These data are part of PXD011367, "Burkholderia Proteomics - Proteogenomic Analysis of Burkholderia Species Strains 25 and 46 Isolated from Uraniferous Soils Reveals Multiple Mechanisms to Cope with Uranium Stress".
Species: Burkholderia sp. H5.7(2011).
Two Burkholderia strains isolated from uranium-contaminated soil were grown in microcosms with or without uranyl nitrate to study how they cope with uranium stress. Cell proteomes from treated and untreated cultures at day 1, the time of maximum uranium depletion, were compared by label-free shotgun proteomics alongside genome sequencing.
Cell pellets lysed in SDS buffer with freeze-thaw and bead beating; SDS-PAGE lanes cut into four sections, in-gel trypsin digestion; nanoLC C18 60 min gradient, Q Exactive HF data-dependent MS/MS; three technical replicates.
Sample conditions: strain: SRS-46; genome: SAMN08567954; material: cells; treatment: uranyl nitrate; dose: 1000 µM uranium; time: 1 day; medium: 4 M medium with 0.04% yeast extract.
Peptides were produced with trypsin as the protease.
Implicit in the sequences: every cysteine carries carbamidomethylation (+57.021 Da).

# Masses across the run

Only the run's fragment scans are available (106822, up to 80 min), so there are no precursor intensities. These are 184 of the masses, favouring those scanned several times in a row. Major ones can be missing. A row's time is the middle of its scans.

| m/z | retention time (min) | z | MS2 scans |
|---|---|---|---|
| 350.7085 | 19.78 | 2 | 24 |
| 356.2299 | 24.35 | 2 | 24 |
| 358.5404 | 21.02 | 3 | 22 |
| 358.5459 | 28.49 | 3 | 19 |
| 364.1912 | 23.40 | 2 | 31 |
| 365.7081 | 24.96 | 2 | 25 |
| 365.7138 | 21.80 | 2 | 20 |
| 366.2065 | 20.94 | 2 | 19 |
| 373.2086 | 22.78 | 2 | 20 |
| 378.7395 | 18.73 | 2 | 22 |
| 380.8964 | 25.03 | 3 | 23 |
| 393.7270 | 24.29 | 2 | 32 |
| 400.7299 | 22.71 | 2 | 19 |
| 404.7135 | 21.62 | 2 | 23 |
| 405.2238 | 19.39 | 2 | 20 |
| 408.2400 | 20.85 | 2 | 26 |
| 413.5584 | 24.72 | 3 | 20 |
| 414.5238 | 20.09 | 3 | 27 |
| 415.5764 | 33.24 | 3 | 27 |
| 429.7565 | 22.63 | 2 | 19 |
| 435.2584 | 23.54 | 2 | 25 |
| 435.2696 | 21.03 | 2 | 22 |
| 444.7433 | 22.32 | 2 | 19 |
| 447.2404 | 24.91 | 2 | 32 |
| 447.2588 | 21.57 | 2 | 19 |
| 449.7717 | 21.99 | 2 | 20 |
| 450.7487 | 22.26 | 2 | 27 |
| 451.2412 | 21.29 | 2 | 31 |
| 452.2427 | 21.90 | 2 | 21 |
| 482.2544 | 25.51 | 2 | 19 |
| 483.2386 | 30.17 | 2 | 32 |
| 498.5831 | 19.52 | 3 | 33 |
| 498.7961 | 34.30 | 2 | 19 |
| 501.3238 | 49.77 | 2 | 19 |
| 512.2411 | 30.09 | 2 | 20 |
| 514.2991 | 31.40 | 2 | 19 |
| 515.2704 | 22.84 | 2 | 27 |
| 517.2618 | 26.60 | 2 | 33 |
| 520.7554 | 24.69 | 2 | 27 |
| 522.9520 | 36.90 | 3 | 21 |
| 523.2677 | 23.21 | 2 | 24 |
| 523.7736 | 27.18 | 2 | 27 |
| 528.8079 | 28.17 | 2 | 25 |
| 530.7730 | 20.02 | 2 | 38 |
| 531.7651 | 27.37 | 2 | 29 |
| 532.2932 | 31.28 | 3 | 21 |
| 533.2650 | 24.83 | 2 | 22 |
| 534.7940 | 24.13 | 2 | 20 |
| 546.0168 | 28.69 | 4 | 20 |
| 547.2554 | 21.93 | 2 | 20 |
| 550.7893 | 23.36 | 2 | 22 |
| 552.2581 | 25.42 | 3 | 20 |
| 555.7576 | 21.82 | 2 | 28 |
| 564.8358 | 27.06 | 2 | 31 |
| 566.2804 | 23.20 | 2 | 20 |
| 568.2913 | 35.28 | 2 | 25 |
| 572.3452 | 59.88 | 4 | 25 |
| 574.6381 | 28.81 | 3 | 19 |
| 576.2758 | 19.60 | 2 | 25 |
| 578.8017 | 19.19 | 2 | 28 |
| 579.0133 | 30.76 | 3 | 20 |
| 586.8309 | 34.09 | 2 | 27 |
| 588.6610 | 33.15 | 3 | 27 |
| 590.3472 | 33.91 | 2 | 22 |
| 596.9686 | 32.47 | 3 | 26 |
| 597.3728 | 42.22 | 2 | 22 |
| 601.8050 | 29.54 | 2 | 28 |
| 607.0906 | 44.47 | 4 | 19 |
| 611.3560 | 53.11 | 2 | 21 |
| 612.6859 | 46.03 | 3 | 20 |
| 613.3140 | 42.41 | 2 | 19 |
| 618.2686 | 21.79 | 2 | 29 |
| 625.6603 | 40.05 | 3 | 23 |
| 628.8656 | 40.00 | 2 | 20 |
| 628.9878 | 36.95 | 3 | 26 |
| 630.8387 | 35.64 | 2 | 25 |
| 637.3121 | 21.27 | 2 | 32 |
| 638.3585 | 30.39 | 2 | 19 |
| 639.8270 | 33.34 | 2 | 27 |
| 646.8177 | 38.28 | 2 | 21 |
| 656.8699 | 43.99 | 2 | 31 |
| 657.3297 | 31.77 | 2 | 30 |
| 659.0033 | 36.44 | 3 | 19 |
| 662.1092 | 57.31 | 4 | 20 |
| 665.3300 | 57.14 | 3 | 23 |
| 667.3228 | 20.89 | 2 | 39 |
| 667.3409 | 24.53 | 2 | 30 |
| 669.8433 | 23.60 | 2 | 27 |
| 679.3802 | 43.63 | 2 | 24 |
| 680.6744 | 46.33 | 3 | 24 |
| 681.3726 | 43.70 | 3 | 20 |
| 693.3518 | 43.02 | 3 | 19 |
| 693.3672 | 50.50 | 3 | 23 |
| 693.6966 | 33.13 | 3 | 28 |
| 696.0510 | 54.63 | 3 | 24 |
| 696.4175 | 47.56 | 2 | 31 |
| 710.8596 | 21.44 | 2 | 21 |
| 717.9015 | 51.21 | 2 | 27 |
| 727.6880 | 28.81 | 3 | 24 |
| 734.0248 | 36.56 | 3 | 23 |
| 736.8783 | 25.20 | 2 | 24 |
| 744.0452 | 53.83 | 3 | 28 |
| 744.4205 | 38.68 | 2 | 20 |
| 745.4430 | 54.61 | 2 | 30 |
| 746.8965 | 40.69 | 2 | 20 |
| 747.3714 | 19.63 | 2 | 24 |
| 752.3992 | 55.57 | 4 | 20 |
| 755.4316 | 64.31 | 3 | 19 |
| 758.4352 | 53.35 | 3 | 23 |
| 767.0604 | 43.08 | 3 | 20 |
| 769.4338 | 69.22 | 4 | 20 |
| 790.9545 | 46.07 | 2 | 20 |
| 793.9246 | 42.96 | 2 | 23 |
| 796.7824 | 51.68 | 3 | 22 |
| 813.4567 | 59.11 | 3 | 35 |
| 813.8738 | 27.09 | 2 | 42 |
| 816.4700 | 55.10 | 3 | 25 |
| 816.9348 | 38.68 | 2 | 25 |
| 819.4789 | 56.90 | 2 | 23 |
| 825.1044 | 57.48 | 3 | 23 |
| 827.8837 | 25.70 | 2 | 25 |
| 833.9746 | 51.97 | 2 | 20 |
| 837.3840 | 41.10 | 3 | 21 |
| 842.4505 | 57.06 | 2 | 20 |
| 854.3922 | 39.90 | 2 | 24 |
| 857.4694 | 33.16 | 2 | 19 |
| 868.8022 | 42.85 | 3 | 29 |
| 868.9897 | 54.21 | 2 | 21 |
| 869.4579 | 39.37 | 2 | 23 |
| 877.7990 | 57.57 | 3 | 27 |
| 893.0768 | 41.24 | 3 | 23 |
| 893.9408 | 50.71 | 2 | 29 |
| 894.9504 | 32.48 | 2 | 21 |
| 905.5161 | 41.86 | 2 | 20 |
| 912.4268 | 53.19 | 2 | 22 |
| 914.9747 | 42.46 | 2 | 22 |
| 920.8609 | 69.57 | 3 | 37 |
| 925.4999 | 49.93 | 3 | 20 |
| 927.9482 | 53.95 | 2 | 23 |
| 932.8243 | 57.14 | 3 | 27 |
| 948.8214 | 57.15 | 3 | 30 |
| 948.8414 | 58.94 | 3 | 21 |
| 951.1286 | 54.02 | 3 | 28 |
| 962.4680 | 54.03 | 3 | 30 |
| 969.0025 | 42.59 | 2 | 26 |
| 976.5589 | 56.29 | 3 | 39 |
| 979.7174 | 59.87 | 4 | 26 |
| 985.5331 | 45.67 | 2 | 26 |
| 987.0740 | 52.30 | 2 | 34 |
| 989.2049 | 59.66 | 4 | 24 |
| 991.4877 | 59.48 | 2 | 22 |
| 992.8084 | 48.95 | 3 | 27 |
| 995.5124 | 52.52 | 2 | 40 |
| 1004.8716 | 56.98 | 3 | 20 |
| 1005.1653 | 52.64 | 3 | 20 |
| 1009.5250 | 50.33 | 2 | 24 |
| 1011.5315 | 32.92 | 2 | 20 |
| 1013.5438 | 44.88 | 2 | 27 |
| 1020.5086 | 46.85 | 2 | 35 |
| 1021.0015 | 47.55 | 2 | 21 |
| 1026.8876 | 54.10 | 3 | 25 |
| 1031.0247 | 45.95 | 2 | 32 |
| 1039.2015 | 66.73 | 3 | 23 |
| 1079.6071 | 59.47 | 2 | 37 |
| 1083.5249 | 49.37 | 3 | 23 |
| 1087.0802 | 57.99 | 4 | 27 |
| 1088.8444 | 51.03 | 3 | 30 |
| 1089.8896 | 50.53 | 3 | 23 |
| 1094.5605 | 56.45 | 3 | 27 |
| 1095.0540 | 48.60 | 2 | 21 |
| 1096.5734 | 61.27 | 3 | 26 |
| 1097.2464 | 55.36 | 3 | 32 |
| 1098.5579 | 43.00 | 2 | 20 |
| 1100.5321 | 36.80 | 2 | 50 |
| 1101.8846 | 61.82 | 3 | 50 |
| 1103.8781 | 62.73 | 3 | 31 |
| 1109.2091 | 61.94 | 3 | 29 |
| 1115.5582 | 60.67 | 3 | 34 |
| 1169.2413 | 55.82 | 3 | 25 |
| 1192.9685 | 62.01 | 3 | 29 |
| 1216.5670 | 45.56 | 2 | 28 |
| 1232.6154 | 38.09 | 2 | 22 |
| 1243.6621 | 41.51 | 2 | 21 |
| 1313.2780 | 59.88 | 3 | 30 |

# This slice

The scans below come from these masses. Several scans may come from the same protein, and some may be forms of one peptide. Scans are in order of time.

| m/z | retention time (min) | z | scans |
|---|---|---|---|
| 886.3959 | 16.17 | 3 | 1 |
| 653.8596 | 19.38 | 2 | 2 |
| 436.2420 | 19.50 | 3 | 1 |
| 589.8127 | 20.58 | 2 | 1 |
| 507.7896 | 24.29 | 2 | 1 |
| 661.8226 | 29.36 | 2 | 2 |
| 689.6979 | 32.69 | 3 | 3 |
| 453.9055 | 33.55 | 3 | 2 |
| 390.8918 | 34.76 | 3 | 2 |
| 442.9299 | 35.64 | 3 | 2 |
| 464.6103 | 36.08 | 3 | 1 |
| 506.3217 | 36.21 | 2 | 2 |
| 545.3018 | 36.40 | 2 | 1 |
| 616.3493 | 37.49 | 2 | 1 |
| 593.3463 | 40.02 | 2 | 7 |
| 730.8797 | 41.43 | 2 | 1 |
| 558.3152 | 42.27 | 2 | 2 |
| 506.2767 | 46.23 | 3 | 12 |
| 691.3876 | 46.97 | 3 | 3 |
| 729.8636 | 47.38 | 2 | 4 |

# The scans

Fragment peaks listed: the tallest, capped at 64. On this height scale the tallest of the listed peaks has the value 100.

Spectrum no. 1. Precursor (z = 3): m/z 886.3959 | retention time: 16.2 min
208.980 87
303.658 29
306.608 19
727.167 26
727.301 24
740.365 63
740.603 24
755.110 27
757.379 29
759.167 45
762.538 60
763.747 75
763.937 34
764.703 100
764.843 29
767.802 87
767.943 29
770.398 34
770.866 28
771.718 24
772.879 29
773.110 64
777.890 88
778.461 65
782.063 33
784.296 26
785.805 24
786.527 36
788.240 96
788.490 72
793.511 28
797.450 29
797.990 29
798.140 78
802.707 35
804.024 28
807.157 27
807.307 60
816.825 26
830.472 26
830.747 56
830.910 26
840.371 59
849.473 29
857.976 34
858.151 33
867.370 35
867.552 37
Interpreted peaks: none
Best candidate: no confident match

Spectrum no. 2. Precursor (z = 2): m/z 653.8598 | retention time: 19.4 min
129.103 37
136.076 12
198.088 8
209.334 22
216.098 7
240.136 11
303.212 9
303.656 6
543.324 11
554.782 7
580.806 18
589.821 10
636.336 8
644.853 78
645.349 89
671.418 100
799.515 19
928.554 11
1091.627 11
Interpreted peaks: y2+ +RK at 303.212, y6+ at 671.418, y7+ +K at 799.515, y8+ +E at 928.554, y9+ +Y at 1091.627, b2+ +QS at 216.098, b10++ at 580.806, y1-H2O+ at 129.103, b2-H2O+ at 198.088, prec-H2O++ at 644.853, prec-NH3++ at 645.349, Y immonium at 136.076
Best candidate: QSYEKPTAVRK
Certainty: 0.99
Protein: 30S ribosomal protein S21 (rpsU, Q8VRF1, Burkholderia cepacia)

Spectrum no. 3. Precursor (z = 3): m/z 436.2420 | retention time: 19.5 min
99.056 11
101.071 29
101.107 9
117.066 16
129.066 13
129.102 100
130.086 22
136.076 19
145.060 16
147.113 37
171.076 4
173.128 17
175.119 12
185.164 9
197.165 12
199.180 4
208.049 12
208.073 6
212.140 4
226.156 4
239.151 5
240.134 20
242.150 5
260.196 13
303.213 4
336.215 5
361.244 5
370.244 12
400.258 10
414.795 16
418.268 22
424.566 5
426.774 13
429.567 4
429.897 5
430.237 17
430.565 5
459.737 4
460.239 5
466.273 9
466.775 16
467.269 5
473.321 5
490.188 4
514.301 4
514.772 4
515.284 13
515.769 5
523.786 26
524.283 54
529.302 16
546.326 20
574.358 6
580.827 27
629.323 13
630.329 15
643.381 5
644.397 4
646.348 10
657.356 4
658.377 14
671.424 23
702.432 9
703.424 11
Interpreted peaks: y1+ +K at 147.113, y2+ +R at 303.213, y4+ +AV at 473.321, y5+ +T at 574.358, y6+ +P at 671.424, y6++ at 336.215, y7++ +K at 400.258, y1-H2O+ at 129.102, y1-NH3+ at 130.086, y10-H2O++ at 580.827, b4-H2O+ at 490.188, a1+ at 101.071, prec-H2O+++ at 430.237, prec-NH3+++ at 430.565, K immonium at 101.107, Y immonium at 136.076
Best candidate: QSYEKPTAVRK
Certainty: 0.99
Protein: 30S ribosomal protein S21 (rpsU, Q8VRF1, Burkholderia cepacia)
Looks chimeric with: KQLSGDQQASLK, charge 3, m/z 434.90; its peaks: y2+ at 260.196, b3+ at 370.244, y4+ at 418.268, b5+ at 514.301, y5+ at 546.326, b6+ at 629.323

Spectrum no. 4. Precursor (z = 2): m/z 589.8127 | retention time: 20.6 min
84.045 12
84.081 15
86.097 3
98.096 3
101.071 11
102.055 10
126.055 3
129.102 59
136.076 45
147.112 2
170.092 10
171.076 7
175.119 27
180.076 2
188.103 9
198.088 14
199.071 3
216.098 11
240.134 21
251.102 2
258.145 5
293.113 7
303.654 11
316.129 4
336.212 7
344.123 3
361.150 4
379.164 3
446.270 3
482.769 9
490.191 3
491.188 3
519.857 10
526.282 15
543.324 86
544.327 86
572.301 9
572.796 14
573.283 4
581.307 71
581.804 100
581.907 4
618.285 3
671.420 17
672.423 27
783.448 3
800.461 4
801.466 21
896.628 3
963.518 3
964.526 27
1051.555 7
Compared with scan 3, this peptide measures about 128.09 Da lighter. Shifted by that mass, divided by the ion's charge: scan 3's y2+ to 175.119 (y1+ here), y5+ to 446.270 (y4+ here), y6+ to 543.324 (y5+ here), y7++ to 336.212 (y6++ here).
Interpreted peaks: y1+ +R at 175.119, y4+ +TAV at 446.270, y5+ +P at 543.324, y6+ +K at 671.420, y6++ at 336.212, y7+ +E at 800.461, y8+ +Y at 963.518, b2+ +QS at 216.098, b3+ +Y at 379.164, y7-NH3+ at 783.448, b2-H2O+ at 198.088, b2-NH3+ at 199.071, b3-H2O+ at 361.150, b4-H2O+ at 490.191, b5-H2O+ at 618.285, a1+ at 101.071, a2+ at 188.103, prec-NH3++ at 581.307, E-H2O immonium at 84.045, K-NH3 immonium at 84.081, E immonium at 102.055, Y immonium at 136.076, prec-NH3++ iso1 at 581.804
Best candidate: QSYEKPTAVR
Certainty: 0.99
Protein: 30S ribosomal protein S21 (rpsU, Q8VRF1, Burkholderia cepacia)

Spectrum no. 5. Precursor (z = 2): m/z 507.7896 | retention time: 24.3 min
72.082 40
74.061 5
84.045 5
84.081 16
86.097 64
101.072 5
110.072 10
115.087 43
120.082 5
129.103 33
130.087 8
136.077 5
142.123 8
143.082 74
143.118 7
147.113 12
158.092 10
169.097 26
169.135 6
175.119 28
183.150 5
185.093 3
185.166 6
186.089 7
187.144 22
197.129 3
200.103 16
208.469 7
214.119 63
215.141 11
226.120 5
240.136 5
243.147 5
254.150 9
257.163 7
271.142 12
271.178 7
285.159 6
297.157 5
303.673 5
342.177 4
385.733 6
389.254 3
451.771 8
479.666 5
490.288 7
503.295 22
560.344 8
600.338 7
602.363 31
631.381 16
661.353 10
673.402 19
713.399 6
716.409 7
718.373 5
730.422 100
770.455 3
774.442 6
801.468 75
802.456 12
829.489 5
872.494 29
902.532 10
Interpreted peaks: y1+ +R at 175.119, y3+ +TL at 389.254, y4+ +N at 503.295, y5+ +V at 602.363, y6+ +A at 673.402, y7+ +G at 730.422, y8+ +A at 801.468, y9+ +A at 872.494, b2+ +AA at 143.082, b3+ +A at 214.119, b4+ +A at 285.159, b5+ +G at 342.177, y1-NH3+ at 158.092, y2-NH3+ at 271.178, y7-NH3+ at 713.399, a2+ at 115.087, a4+ at 257.163, int TL-CO at 187.144, int TL-H2O at 197.129, int AAG at 200.103, int TL at 215.141, int AAAG at 271.142, V immonium at 72.082, T immonium at 74.061, L/I immonium at 86.097
Best candidate: AAAAGAVNTLR
Certainty: 0.99
Protein: Shikimate dehydrogenase (NADP(+)) (aroE, A0AAQ0F9R0, Burkholderia cepacia)

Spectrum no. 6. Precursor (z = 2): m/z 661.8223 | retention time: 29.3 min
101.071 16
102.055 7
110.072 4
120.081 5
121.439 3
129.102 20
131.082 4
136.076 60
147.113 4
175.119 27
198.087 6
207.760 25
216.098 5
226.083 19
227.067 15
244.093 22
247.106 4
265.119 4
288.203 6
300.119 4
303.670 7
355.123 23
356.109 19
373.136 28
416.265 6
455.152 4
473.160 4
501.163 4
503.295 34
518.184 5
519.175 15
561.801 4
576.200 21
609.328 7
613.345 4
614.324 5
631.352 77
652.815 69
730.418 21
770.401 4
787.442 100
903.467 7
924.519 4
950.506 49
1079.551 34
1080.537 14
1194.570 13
Interpreted peaks: y1+ +R at 175.119, y2+ +L at 288.203, y3+ +Q at 416.265, y4+ +S at 503.295, y5+ +Q at 631.352, y6+ +V at 730.418, y7+ +G at 787.442, y8+ +Y at 950.506, y9+ +E at 1079.551, y10+ +D at 1194.570, b2+ +QD at 244.093, b3+ +E at 373.136, y5-H2O+ at 613.345, y5-NH3+ at 614.324, b2-H2O+ at 226.083, b2-NH3+ at 227.067, b3-H2O+ at 355.123, b3-NH3+ at 356.109, b4-H2O+ at 518.184, b4-NH3+ at 519.175, b5-NH3+ at 576.200, a1+ at 101.071, a2+ at 216.098, prec-H2O++ at 652.815, E immonium at 102.055, Y immonium at 136.076
Best candidate: QDEYGVQSQLR
Certainty: 0.99
Protein: Acetyl-CoA C-acyltransferase (JAO13_28865, A0A8I1AZN5, Burkholderia cepacia)

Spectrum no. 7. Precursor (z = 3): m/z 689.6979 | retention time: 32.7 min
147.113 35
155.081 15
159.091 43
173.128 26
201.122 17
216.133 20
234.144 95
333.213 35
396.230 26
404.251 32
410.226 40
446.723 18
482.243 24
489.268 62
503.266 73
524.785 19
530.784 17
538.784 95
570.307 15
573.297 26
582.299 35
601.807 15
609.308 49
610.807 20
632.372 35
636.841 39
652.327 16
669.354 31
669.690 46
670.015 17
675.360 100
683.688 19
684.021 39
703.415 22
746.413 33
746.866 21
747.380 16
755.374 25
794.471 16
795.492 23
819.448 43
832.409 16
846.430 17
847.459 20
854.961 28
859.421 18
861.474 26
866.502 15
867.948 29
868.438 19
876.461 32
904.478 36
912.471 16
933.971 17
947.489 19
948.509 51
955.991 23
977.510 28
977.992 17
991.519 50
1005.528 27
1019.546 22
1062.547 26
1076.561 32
Interpreted peaks: none
Best candidate: not identified

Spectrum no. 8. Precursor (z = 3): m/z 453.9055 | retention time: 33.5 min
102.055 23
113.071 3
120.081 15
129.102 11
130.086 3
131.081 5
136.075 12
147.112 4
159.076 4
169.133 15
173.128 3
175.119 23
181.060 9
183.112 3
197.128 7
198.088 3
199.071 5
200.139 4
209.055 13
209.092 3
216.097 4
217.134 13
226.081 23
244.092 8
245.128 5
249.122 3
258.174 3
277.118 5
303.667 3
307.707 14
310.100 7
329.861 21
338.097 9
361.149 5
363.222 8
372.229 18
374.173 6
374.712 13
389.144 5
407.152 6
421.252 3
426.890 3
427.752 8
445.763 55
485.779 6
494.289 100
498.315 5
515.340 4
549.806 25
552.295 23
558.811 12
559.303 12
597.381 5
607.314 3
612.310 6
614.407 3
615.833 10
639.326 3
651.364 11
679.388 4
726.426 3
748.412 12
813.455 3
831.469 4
Interpreted peaks: y1+ +R at 175.119, y4+ +AIR at 515.340, y4++ at 258.174, y5+ +V at 614.407, y5++ at 307.707, y6++ +E at 372.229, y7++ +F at 445.763, y8++ +P at 494.289, y8+++ at 329.861, y9++ +E at 558.811, y10++ +N at 615.833, b2+ +EN at 244.092, y4-NH3+ at 498.315, y5-NH3+ at 597.381, y6-NH3+ at 726.426, y6-H2O++ at 363.222, y8-NH3++ at 485.779, y9-H2O++ at 549.806, y10-NH3++ at 607.314, b2-H2O+ at 226.081, a1+ at 102.055, a2+ at 216.097, int PF-CO at 217.134, int PF at 245.128, int FE-CO at 249.122, int FE at 277.118, int EPF at 374.173, F immonium at 120.081
Best candidate: ENEPFEVAIRR
Certainty: 0.99
Protein: 30S ribosomal protein S21 (rpsU, Q8VRF1, Burkholderia cepacia)

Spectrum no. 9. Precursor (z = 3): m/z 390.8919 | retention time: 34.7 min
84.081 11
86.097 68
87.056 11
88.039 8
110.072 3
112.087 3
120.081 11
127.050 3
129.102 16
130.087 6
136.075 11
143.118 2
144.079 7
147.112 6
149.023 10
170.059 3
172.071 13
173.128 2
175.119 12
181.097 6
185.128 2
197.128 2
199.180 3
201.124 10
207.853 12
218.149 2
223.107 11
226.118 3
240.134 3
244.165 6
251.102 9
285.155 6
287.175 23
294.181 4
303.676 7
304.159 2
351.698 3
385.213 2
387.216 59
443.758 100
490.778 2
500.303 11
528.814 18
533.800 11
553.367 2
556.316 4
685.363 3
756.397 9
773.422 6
Interpreted peaks: y1+ +R at 175.119, y2+ +E at 304.159, y4++ +LR at 287.175, y5++ +E at 351.698, y6+ +A at 773.422, y6++ at 387.216, y7++ +I at 443.758, y8++ +L at 500.303, y9++ +G at 528.814, b2+ +NG at 172.071, b3+ +L at 285.155, y4-NH3+ at 556.316, y5-NH3+ at 685.363, y6-NH3+ at 756.397, a1+ at 87.056, a2+ at 144.079, prec-NH3+++ at 385.213, int IA at 185.128, L/I immonium at 86.097, R-NH3 immonium at 112.087
Best candidate: NGLIAELRER
Certainty: 0.99
Protein: 30S ribosomal protein S21 (rpsU, Q8VRF1, Burkholderia cepacia)

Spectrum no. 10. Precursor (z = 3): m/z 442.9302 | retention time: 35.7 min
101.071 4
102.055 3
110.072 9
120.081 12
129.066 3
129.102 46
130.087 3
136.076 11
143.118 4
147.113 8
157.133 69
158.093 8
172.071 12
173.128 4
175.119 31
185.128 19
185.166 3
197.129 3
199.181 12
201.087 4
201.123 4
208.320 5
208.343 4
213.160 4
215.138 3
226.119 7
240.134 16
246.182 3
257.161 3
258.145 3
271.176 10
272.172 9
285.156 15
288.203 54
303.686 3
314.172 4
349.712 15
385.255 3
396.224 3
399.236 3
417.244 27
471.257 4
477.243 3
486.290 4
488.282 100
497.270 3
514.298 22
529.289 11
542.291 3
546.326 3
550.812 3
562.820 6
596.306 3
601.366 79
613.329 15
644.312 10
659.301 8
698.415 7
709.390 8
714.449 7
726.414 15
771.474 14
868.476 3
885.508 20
Interpreted peaks: y1+ +R at 175.119, y2+ +L at 288.203, y3+ +E at 417.244, y4+ +A at 488.282, y5+ +I at 601.366, y6+ +L at 714.449, y7+ +G at 771.474, y8+ +N at 885.508, b2+ +AI at 185.128, b3+ +E at 314.172, b6+ +KNG at 613.329, b7+ +L at 726.414, y1-NH3+ at 158.093, y2-NH3+ at 271.176, y3-H2O+ at 399.236, y4-NH3+ at 471.257, y10-H2O++ at 562.820, b6-NH3+ at 596.306, b7-NH3+ at 709.390, a2+ at 157.133, a7+ at 698.415, int NG at 172.071, int AE at 201.087, int EK-H2O at 240.134, int EK at 258.145, int NGL at 285.156, E immonium at 102.055
Best candidate: AIEKNGLIAELR
Certainty: 0.99
Protein: 30S ribosomal protein S21 (rpsU, Q8VRF1, Burkholderia cepacia)

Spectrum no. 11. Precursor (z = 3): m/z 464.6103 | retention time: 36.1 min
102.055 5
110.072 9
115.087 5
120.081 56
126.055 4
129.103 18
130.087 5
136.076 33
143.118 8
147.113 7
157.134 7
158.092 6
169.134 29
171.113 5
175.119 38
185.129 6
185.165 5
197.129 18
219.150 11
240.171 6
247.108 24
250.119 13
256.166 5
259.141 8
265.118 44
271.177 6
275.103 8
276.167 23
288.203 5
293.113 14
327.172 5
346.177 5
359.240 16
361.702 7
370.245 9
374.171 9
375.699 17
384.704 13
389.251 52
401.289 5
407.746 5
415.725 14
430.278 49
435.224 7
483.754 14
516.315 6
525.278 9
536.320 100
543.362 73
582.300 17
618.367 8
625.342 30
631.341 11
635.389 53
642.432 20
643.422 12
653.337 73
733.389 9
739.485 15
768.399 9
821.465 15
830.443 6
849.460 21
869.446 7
Interpreted peaks: y1+ +R at 175.119, y2+ +L at 288.203, y3+ +A at 359.240, y4+ +A at 430.278, y5+ +L at 543.362, y6+ +V at 642.432, y7+ +P at 739.485, y7++ at 370.245, y12++ at 618.367, b5+ at 525.278, b6+ +G at 582.300, b7+ +A at 653.337, b7++ at 327.172, b8++ +P at 375.699, b9+ +V at 849.460, y1-NH3+ at 158.092, y2-NH3+ at 271.177, a2+ at 129.103, a7+ at 625.342, a9+ at 821.465, int LAA at 256.166
Best candidate: GVRPDGAPVLAALR
Certainty: 0.99
Protein: Shikimate dehydrogenase (NADP(+)) (aroE, A0AAQ0F9R0, Burkholderia cepacia)

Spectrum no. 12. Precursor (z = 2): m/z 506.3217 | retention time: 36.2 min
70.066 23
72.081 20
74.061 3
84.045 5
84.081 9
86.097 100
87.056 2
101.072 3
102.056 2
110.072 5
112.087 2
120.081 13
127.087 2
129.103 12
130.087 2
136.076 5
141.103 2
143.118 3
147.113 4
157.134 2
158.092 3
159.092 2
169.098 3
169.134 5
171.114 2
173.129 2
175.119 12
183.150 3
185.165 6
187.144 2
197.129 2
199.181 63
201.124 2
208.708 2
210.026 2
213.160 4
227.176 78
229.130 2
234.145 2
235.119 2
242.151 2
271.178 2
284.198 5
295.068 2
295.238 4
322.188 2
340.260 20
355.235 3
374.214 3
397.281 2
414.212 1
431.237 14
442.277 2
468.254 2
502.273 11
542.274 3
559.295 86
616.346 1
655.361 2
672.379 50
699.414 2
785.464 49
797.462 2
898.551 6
Interpreted peaks: y1+ +R at 175.119, y4+ +GAA at 374.214, y5+ +G at 431.237, y6+ +A at 502.273, y7+ +G at 559.295, y8+ +L at 672.379, y9+ +L at 785.464, y10+ +L at 898.551, b2+ +IL at 227.176, b3+ +L at 340.260, y1-NH3+ at 158.092, y2-NH3+ at 229.130, y5-NH3+ at 414.212, y7-NH3+ at 542.274, a2+ at 199.181, int LG-CO at 143.118, int LG at 171.114, int LGA at 242.151, int LLG at 284.198, int LLGA at 355.235, int LLLG at 397.281, L/I immonium at 86.097, R-NH3 immonium at 112.087
Best candidate: ILLLGAGGAAR
Certainty: 0.99
Protein: Shikimate dehydrogenase (NADP(+)) (aroE, A0AAQ0F9R0, Burkholderia cepacia)

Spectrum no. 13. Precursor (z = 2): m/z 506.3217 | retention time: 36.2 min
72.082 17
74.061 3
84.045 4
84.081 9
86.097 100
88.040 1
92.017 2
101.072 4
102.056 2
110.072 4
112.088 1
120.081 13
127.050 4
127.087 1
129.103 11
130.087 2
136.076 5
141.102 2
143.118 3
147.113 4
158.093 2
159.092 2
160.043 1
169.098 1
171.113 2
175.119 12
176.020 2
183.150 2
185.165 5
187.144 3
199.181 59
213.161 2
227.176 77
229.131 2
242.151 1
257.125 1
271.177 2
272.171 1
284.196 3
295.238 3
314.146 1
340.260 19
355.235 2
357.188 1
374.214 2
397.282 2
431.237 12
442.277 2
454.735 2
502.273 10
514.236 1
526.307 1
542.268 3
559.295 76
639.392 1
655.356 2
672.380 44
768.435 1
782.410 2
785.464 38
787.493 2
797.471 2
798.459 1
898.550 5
The same precursor as scan 12 and at about the same time. Recurring here: that scan's y1+, y4+, y5+, y6+, y7+, y8+, y9+ and y10+.
Interpreted peaks: y1+ +R at 175.119, y4+ +GAA at 374.214, y5+ +G at 431.237, y6+ +A at 502.273, y7+ +G at 559.295, y8+ +L at 672.380, y9+ +L at 785.464, y10+ +L at 898.550, b2+ +IL at 227.176, b3+ +L at 340.260, y1-NH3+ at 158.093, y2-NH3+ at 229.131, y4-NH3+ at 357.188, y7-NH3+ at 542.268, y8-NH3+ at 655.356, y9-NH3+ at 768.435, a2+ at 199.181, int LG-CO at 143.118, int LG at 171.113, int LGA at 242.151, int AGGA at 257.125, int LLG at 284.196, int LLGA at 355.235, int LLLG at 397.282, L/I immonium at 86.097, R-NH3 immonium at 112.088
Best candidate: ILLLGAGGAAR
Certainty: 0.99
Protein: Shikimate dehydrogenase (NADP(+)) (aroE, A0AAQ0F9R0, Burkholderia cepacia)

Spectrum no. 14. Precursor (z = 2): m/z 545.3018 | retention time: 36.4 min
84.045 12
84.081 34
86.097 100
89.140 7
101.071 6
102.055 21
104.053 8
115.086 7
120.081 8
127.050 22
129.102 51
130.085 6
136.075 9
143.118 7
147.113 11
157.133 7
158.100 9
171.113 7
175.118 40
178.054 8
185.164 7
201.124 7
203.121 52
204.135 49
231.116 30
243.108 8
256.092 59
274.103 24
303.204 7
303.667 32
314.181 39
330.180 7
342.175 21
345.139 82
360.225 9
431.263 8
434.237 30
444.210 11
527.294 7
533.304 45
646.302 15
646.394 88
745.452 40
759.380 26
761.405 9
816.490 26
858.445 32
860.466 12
Interpreted peaks: y1+ +R at 175.118, y4+ +STA at 434.237, y5+ +V at 533.304, y6+ +I at 646.394, y7+ +V at 745.452, y8+ +A at 816.490, b2+ +[Carbamyl]-TE at 274.103, b3+ +A at 345.139, b4+ +V at 444.210, y3-NH3+ at 330.180, b2-H2O+ at 256.092, int AV-CO at 143.118, int AV at 171.113, E-H2O immonium at 84.045, L/I immonium at 86.097, E immonium at 102.055
Best candidate: [Carbamyl]-TEAVIVSTAR
Certainty: 0.90
Protein: Acetyl-CoA C-acyltransferase (JAO13_28865, A0A8I1AZN5, Burkholderia cepacia)

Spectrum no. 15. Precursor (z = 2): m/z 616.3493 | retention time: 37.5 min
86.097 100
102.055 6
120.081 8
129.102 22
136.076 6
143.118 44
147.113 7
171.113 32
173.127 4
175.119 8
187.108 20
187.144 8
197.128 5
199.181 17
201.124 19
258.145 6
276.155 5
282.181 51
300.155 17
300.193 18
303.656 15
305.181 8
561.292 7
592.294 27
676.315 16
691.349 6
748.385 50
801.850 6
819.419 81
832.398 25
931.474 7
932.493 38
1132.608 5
Interpreted peaks: y1+ +K at 147.113, y3+ +AS at 305.181, y6+ +TAD at 592.294, y7+ +V at 691.349, y8+ +G at 748.385, y9+ +A at 819.419, y10+ +I at 932.493, y12+ +SL at 1132.608, b2+ +VS at 187.108, b3+ +L at 300.193, y1-H2O+ at 129.102, b3-H2O+ at 282.181, int SL-CO at 173.127, int SL at 201.124, int GVT at 258.145, L/I immonium at 86.097
Best candidate: VSLIAGVTADASK
Certainty: 0.99
Protein: Alanine--tRNA ligase (alaS, A0A102KBI7, Burkholderia ubonensis)

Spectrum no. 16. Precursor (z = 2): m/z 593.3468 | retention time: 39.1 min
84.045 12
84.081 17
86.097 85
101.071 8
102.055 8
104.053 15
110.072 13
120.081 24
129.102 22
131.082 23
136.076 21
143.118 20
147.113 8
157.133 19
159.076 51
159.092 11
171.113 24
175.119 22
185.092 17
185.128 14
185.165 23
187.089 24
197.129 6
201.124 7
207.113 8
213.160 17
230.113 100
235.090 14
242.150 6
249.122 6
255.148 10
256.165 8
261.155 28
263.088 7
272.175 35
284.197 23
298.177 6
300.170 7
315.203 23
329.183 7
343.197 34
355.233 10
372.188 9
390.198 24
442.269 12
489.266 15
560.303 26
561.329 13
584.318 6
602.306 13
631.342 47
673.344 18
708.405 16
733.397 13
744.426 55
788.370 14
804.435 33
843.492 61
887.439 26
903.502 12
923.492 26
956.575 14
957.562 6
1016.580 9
Interpreted peaks: y1+ +K at 147.113, y3+ +GG at 261.155, y4+ +E at 390.198, y5+ +V at 489.266, y6+ +A at 560.303, y7+ +A at 631.342, y8+ +L at 744.426, y9+ +V at 843.492, y10+ +I at 956.575, b2+ +SA at 159.076, b3+ +A at 230.113, b4+ +I at 343.197, b5+ +V at 442.269, y1-H2O+ at 129.102, y4-H2O+ at 372.188, a2+ at 131.082, a4+ at 315.203, int AV-CO at 143.118, int AI-CO at 157.133, int AV at 171.113, int AI at 185.128, int IV-CO at 185.165, int IV at 213.160, int AAV at 242.150, int AAI at 256.165, int AIV at 284.197, int AAIV at 355.233, E-H2O immonium at 84.045, K-NH3 immonium at 84.081, L/I immonium at 86.097, E immonium at 102.055
Best candidate: SAAIVLAAVEGGK
Certainty: 0.99
Protein: Alanine--tRNA ligase (alaS, A0A102KBI7, Burkholderia ubonensis)
Looks chimeric with: WIVDAPMQAR, charge 2, m/z 593.81; its peaks: y1+ at 175.119, b2+ at 300.170, y5+ at 602.306, y6+ at 673.344, y7+ at 788.370, y8+ at 887.439

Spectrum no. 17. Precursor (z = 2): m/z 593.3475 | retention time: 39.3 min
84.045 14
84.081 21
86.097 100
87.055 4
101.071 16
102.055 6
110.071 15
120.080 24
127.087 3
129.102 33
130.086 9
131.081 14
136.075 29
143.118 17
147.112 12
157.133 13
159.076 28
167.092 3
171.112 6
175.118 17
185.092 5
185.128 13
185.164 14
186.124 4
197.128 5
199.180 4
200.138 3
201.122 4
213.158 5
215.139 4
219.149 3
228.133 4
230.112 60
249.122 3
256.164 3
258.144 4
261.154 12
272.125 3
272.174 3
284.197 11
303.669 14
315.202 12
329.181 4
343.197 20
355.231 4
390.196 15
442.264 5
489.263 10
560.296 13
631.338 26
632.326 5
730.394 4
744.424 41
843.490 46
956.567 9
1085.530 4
The same precursor as scan 16 and at about the same time. The peaks in common include that scan's y3+, y4+, y5+, y6+, y7+, y8+, y9+ and y10+.
Interpreted peaks: y1+ +K at 147.112, y3+ +GG at 261.154, y4+ +E at 390.196, y5+ +V at 489.263, y6+ +A at 560.296, y7+ +A at 631.338, y8+ +L at 744.424, y9+ +V at 843.490, y10+ +I at 956.567, b2+ +SA at 159.076, b3+ +A at 230.112, b4+ +I at 343.197, b5+ +V at 442.264, y1-H2O+ at 129.102, y1-NH3+ at 130.086, y2-H2O+ at 186.124, a2+ at 131.081, a4+ at 315.202, int AV-CO at 143.118, int AI-CO at 157.133, int AV at 171.112, int AI at 185.128, int IV-CO at 185.164, int IV at 213.158, int AAI at 256.164, int AIV at 284.197, int AAIV at 355.231, E-H2O immonium at 84.045, K-NH3 immonium at 84.081, L/I immonium at 86.097, E immonium at 102.055
Best candidate: SAAIVLAAVEGGK
Certainty: 0.99
Protein: Alanine--tRNA ligase (alaS, A0A102KBI7, Burkholderia ubonensis)

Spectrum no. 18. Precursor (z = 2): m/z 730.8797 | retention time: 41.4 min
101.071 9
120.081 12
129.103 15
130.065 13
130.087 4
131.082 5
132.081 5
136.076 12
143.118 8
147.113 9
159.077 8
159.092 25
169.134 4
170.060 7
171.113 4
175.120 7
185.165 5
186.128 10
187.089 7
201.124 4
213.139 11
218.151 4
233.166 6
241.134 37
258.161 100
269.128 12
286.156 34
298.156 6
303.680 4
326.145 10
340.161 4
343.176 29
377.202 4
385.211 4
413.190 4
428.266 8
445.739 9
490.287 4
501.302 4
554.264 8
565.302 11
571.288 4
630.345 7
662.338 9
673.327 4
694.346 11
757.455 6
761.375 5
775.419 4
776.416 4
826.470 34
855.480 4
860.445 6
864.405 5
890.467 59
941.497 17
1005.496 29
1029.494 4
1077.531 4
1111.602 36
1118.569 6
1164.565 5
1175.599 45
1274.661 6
Interpreted peaks: y1+ +R at 175.120, y8+ at 860.445, y11+ +TVD at 1175.599, y12+ +V at 1274.661, b2+ +WV at 286.156, y5-H2O+ at 571.288, a2+ at 258.161, int LGDV at 385.211, W immonium at 159.092
Best candidate: WVTVDTLGDVAER
Certainty: 0.40
Could also be: anything else, 0.60
Protein: Fatty acyl-AMP ligase (WT26_00885, A0A1B4PL46, Burkholderia cepacia), if the peptide is right
Looks chimeric with: SAAGAASPGVAALSSSQLGDITEK, charge 3, m/z 730.04; its peaks: y1+ at 147.113, b2+ at 159.077, y3+ at 377.202, y4+ at 490.287, y6+ at 662.338, y7+ at 775.419

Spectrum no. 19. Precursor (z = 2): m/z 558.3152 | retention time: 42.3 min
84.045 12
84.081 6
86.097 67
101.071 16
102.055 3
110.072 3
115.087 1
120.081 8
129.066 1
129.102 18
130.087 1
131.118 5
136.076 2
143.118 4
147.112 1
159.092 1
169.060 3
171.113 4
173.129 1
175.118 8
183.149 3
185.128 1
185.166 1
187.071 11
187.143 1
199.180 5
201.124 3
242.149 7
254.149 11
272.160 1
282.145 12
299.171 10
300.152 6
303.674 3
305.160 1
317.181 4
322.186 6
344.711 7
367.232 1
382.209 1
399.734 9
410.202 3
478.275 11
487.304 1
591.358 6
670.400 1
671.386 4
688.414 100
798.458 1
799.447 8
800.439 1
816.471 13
Interpreted peaks: y1+ +R at 175.118, y2+ +F at 322.186, y4+ +GV at 478.275, y5+ +L at 591.358, y6+ +P at 688.414, y6++ at 344.711, y7+ +Q at 816.471, b2+ +EG at 187.071, b3+ +L at 300.152, y2-NH3+ at 305.160, y6-NH3+ at 671.386, y7-NH3+ at 799.447, b2-H2O+ at 169.060, b3-H2O+ at 282.145, b4-H2O+ at 410.202, a1+ at 102.055, a3+ at 272.160, int GL-CO at 143.118, int GL at 171.113, int LQ at 242.149, int GLQ at 299.171, int PLGV at 367.232, E-H2O immonium at 84.045, L/I immonium at 86.097, Q immonium at 101.071, F immonium at 120.081
Best candidate: EGLQPLGVFR
Certainty: 0.99
Protein: Acetyl-CoA C-acyltransferase (JAO13_28865, A0A8I1AZN5, Burkholderia cepacia)

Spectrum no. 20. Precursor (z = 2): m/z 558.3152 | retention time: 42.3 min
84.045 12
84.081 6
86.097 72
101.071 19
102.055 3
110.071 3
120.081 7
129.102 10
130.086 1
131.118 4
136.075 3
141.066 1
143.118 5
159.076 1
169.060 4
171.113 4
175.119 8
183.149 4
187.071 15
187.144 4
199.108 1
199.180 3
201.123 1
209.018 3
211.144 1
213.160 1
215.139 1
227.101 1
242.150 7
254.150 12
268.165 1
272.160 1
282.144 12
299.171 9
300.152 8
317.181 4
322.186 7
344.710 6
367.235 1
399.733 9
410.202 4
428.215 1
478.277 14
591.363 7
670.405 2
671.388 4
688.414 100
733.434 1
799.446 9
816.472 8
The same precursor as scan 19 and at about the same time. Recurring here: that scan's b3+, y1+, y2+, y4+, y5+, y6+, y6++ and y7+.
Interpreted peaks: y1+ +R at 175.119, y2+ +F at 322.186, y4+ +GV at 478.277, y5+ +L at 591.363, y6+ +P at 688.414, y6++ at 344.710, y7+ +Q at 816.472, b2+ +EG at 187.071, b3+ +L at 300.152, b4+ +Q at 428.215, y6-NH3+ at 671.388, y7-NH3+ at 799.446, b2-H2O+ at 169.060, b3-H2O+ at 282.144, b4-H2O+ at 410.202, a1+ at 102.055, a2+ at 159.076, a3+ at 272.160, int GL-CO at 143.118, int GL at 171.113, int PL-CO at 183.149, int PL at 211.144, int LQ at 242.150, int PLG at 268.165, int GLQ at 299.171, int PLGV at 367.235, E-H2O immonium at 84.045, L/I immonium at 86.097, Q immonium at 101.071, F immonium at 120.081
Best candidate: EGLQPLGVFR
Certainty: 0.99
Protein: Acetyl-CoA C-acyltransferase (JAO13_28865, A0A8I1AZN5, Burkholderia cepacia)

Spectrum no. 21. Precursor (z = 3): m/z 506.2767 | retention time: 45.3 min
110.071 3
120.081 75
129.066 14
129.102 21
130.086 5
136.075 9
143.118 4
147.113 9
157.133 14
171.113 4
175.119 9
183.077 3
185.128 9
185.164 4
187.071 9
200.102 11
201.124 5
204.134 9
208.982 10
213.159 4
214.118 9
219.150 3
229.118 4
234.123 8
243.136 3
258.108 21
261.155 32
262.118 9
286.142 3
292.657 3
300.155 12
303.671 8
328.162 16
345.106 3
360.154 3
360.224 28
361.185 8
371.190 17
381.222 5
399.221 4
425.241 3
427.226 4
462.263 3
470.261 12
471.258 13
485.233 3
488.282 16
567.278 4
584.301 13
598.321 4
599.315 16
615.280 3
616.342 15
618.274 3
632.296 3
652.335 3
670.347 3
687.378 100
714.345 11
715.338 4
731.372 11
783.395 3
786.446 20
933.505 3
Interpreted peaks: y1+ +K at 147.113, y2+ +G at 204.134, y3+ +G at 261.155, y4+ +V at 360.224, y5+ +Q at 488.282, y6+ +Q at 616.342, y7+ +A at 687.378, y8+ +V at 786.446, y9+ +F at 933.505, b2+ +AG at 129.066, b3+ +E at 258.108, b4+ +L at 371.190, b5+ +V at 470.261, b6+ +N at 584.301, b7+ +F at 731.372, y1-H2O+ at 129.102, y1-NH3+ at 130.086, y5-NH3+ at 471.258, y6-NH3+ at 599.315, y7-NH3+ at 670.347, b6-NH3+ at 567.278, b7-NH3+ at 714.345, int VA-CO at 143.118, int VA at 171.113, int LV-CO at 185.164, int GE at 187.071, int AQ at 200.102, int LV at 213.159, int VN at 214.118, int NF-CO at 234.123, int EL at 243.136, int NF at 262.118, int GEL at 300.155, int AQQ at 328.162, int VNF at 361.185, int GELV at 399.221, int VAQQ at 427.226, F immonium at 120.081
Best candidate: AGELVNFVAQQVGGK
Certainty: 0.99
Protein: Alanine--tRNA ligase (alaS, A0A102KBI7, Burkholderia ubonensis)

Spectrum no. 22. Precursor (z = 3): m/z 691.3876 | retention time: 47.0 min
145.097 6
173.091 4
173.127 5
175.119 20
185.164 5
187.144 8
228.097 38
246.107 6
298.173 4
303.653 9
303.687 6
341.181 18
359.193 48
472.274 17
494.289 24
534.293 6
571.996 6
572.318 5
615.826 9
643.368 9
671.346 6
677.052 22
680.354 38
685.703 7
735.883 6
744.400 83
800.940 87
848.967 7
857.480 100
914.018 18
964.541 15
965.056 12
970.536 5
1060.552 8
Relative to scan 8, the neutral mass is about 712.45 Da heavier. The peaks in common include scan 8's y1+, y8++ and y10++.
Interpreted peaks: y1+ +R at 175.119, y8++ at 494.289, y10++ +NE at 615.826, y11++ +E at 680.354, y12++ +K at 744.400, y13++ +L at 800.940, y14++ +L at 857.480, y15++ +I at 914.018, y16++ +T at 964.541, y16+++ at 643.368, b2+ +[Carbamyl]-TT at 246.107, b3+ +I at 359.193, b4+ +L at 472.274, y8-NH3+ at 970.536, y11-H2O++ at 671.346, y12-NH3++ at 735.883, y14-NH3++ at 848.967, b2-H2O+ at 228.097, b3-H2O+ at 341.181, b9-H2O++ at 534.293, prec-NH3+++ at 685.703
Best candidate: [Carbamyl]-TTILLKENEPFEVAIRR
Certainty: 0.90
Protein: 30S ribosomal protein S21 (rpsU, Q8VRF1, Burkholderia cepacia)

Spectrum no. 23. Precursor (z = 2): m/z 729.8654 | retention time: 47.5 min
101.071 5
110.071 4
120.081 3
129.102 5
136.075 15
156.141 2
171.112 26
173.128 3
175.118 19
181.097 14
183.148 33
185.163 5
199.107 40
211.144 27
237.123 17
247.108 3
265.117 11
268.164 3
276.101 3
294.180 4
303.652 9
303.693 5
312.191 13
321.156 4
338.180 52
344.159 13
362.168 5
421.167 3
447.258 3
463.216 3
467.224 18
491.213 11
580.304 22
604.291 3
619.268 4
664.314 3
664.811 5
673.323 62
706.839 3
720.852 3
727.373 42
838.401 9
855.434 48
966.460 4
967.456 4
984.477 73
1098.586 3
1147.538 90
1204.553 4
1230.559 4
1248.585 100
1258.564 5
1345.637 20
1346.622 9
Interpreted peaks: y1+ +R at 175.118, y2+ +Y at 338.180, y3+ +E at 467.224, y4+ +L at 580.304, y5+ +F at 727.373, y6+ +Q at 855.434, y7+ +E at 984.477, y8+ +Y at 1147.538, y9+ +T at 1248.585, y10+ +P at 1345.637, y10++ at 673.323, b2+ +LP at 211.144, b3+ +T at 312.191, b5+ +YE at 604.291, y2-NH3+ at 321.156, y6-NH3+ at 838.401, y7-H2O+ at 966.460, y7-NH3+ at 967.456, y10-H2O++ at 664.314, y10-NH3++ at 664.811, b3-H2O+ at 294.180, a2+ at 183.148, prec-H2O++ at 720.852, int PT-CO at 171.112, int PT-H2O at 181.097, int PT at 199.107, int TY-CO at 237.123, int TY-H2O at 247.108, int TY at 265.117, int PTY-H2O at 344.159, int PTY at 362.168, int YEQ at 421.167, int PTYE at 491.213, int PTYEQ at 619.268, Q immonium at 101.071, F immonium at 120.081, Y immonium at 136.075
Best candidate: LPTYEQFLEYR
Certainty: 0.99
Protein: ABC transporter ATPase (C5615_16495, A0A2S8IRN4, Burkholderia cepacia)

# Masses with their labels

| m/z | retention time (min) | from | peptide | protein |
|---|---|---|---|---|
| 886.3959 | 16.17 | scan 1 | not assigned | - |
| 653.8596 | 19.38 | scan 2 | QSYEKPTAVRK | rpsU |
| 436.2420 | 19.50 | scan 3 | QSYEKPTAVRK | rpsU |
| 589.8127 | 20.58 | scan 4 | QSYEKPTAVR | rpsU |
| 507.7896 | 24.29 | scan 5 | AAAAGAVNTLR | aroE |
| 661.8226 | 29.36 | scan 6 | QDEYGVQSQLR | Acetyl-CoA C-acyltransferase (A0A8I1AZN5) |
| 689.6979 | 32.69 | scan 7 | not assigned | - |
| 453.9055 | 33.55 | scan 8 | ENEPFEVAIRR | rpsU |
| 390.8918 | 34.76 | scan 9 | NGLIAELRER | rpsU |
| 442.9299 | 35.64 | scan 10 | AIEKNGLIAELR | rpsU |
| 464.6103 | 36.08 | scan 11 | GVRPDGAPVLAALR | aroE |
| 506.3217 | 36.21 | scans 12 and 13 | ILLLGAGGAAR | aroE |
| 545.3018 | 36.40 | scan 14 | [Carbamyl]-TEAVIVSTAR | Acetyl-CoA C-acyltransferase (A0A8I1AZN5) |
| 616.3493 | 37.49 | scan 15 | VSLIAGVTADASK | alaS |
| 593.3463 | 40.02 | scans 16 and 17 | SAAIVLAAVEGGK | alaS |
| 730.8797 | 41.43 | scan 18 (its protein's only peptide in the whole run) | WVTVDTLGDVAER (only a guess) | Fatty acyl-AMP ligase (A0A1B4PL46), if the peptide is right (rests on one peptide) |
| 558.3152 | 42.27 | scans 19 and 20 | EGLQPLGVFR | Acetyl-CoA C-acyltransferase (A0A8I1AZN5) |
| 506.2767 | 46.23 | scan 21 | AGELVNFVAQQVGGK | alaS |
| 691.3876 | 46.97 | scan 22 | [Carbamyl]-TTILLKENEPFEVAIRR | rpsU |
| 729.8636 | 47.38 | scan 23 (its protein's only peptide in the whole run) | LPTYEQFLEYR | ABC transporter ATPase (A0A2S8IRN4) (rests on one peptide) |

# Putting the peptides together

- Scans 2, 3, 4, 8, 9, 10 and 22: 6 peptides of 30S ribosomal protein S21 (rpsU, Q8VRF1, Burkholderia cepacia). These scans cover residues 2-18 and 22-46 of its 70 residues.
- Scans 5, 11, 12 and 13: 3 peptides of Shikimate dehydrogenase (NADP(+)) (aroE, A0AAQ0F9R0, Burkholderia cepacia). These scans cover residues 88-98, 132-142 and 269-282 of its 288 residues.
- Scans 6, 14, 19 and 20: 3 peptides of Acetyl-CoA C-acyltransferase (JAO13_28865, A0A8I1AZN5, Burkholderia cepacia). These scans cover residues 2-11, 166-176 and 267-276 of its 392 residues.
- Scans 15, 16, 17 and 21: 3 peptides of Alanine--tRNA ligase (alaS, A0A102KBI7, Burkholderia ubonensis). These scans cover residues 798-823 and 827-841 of its 874 residues.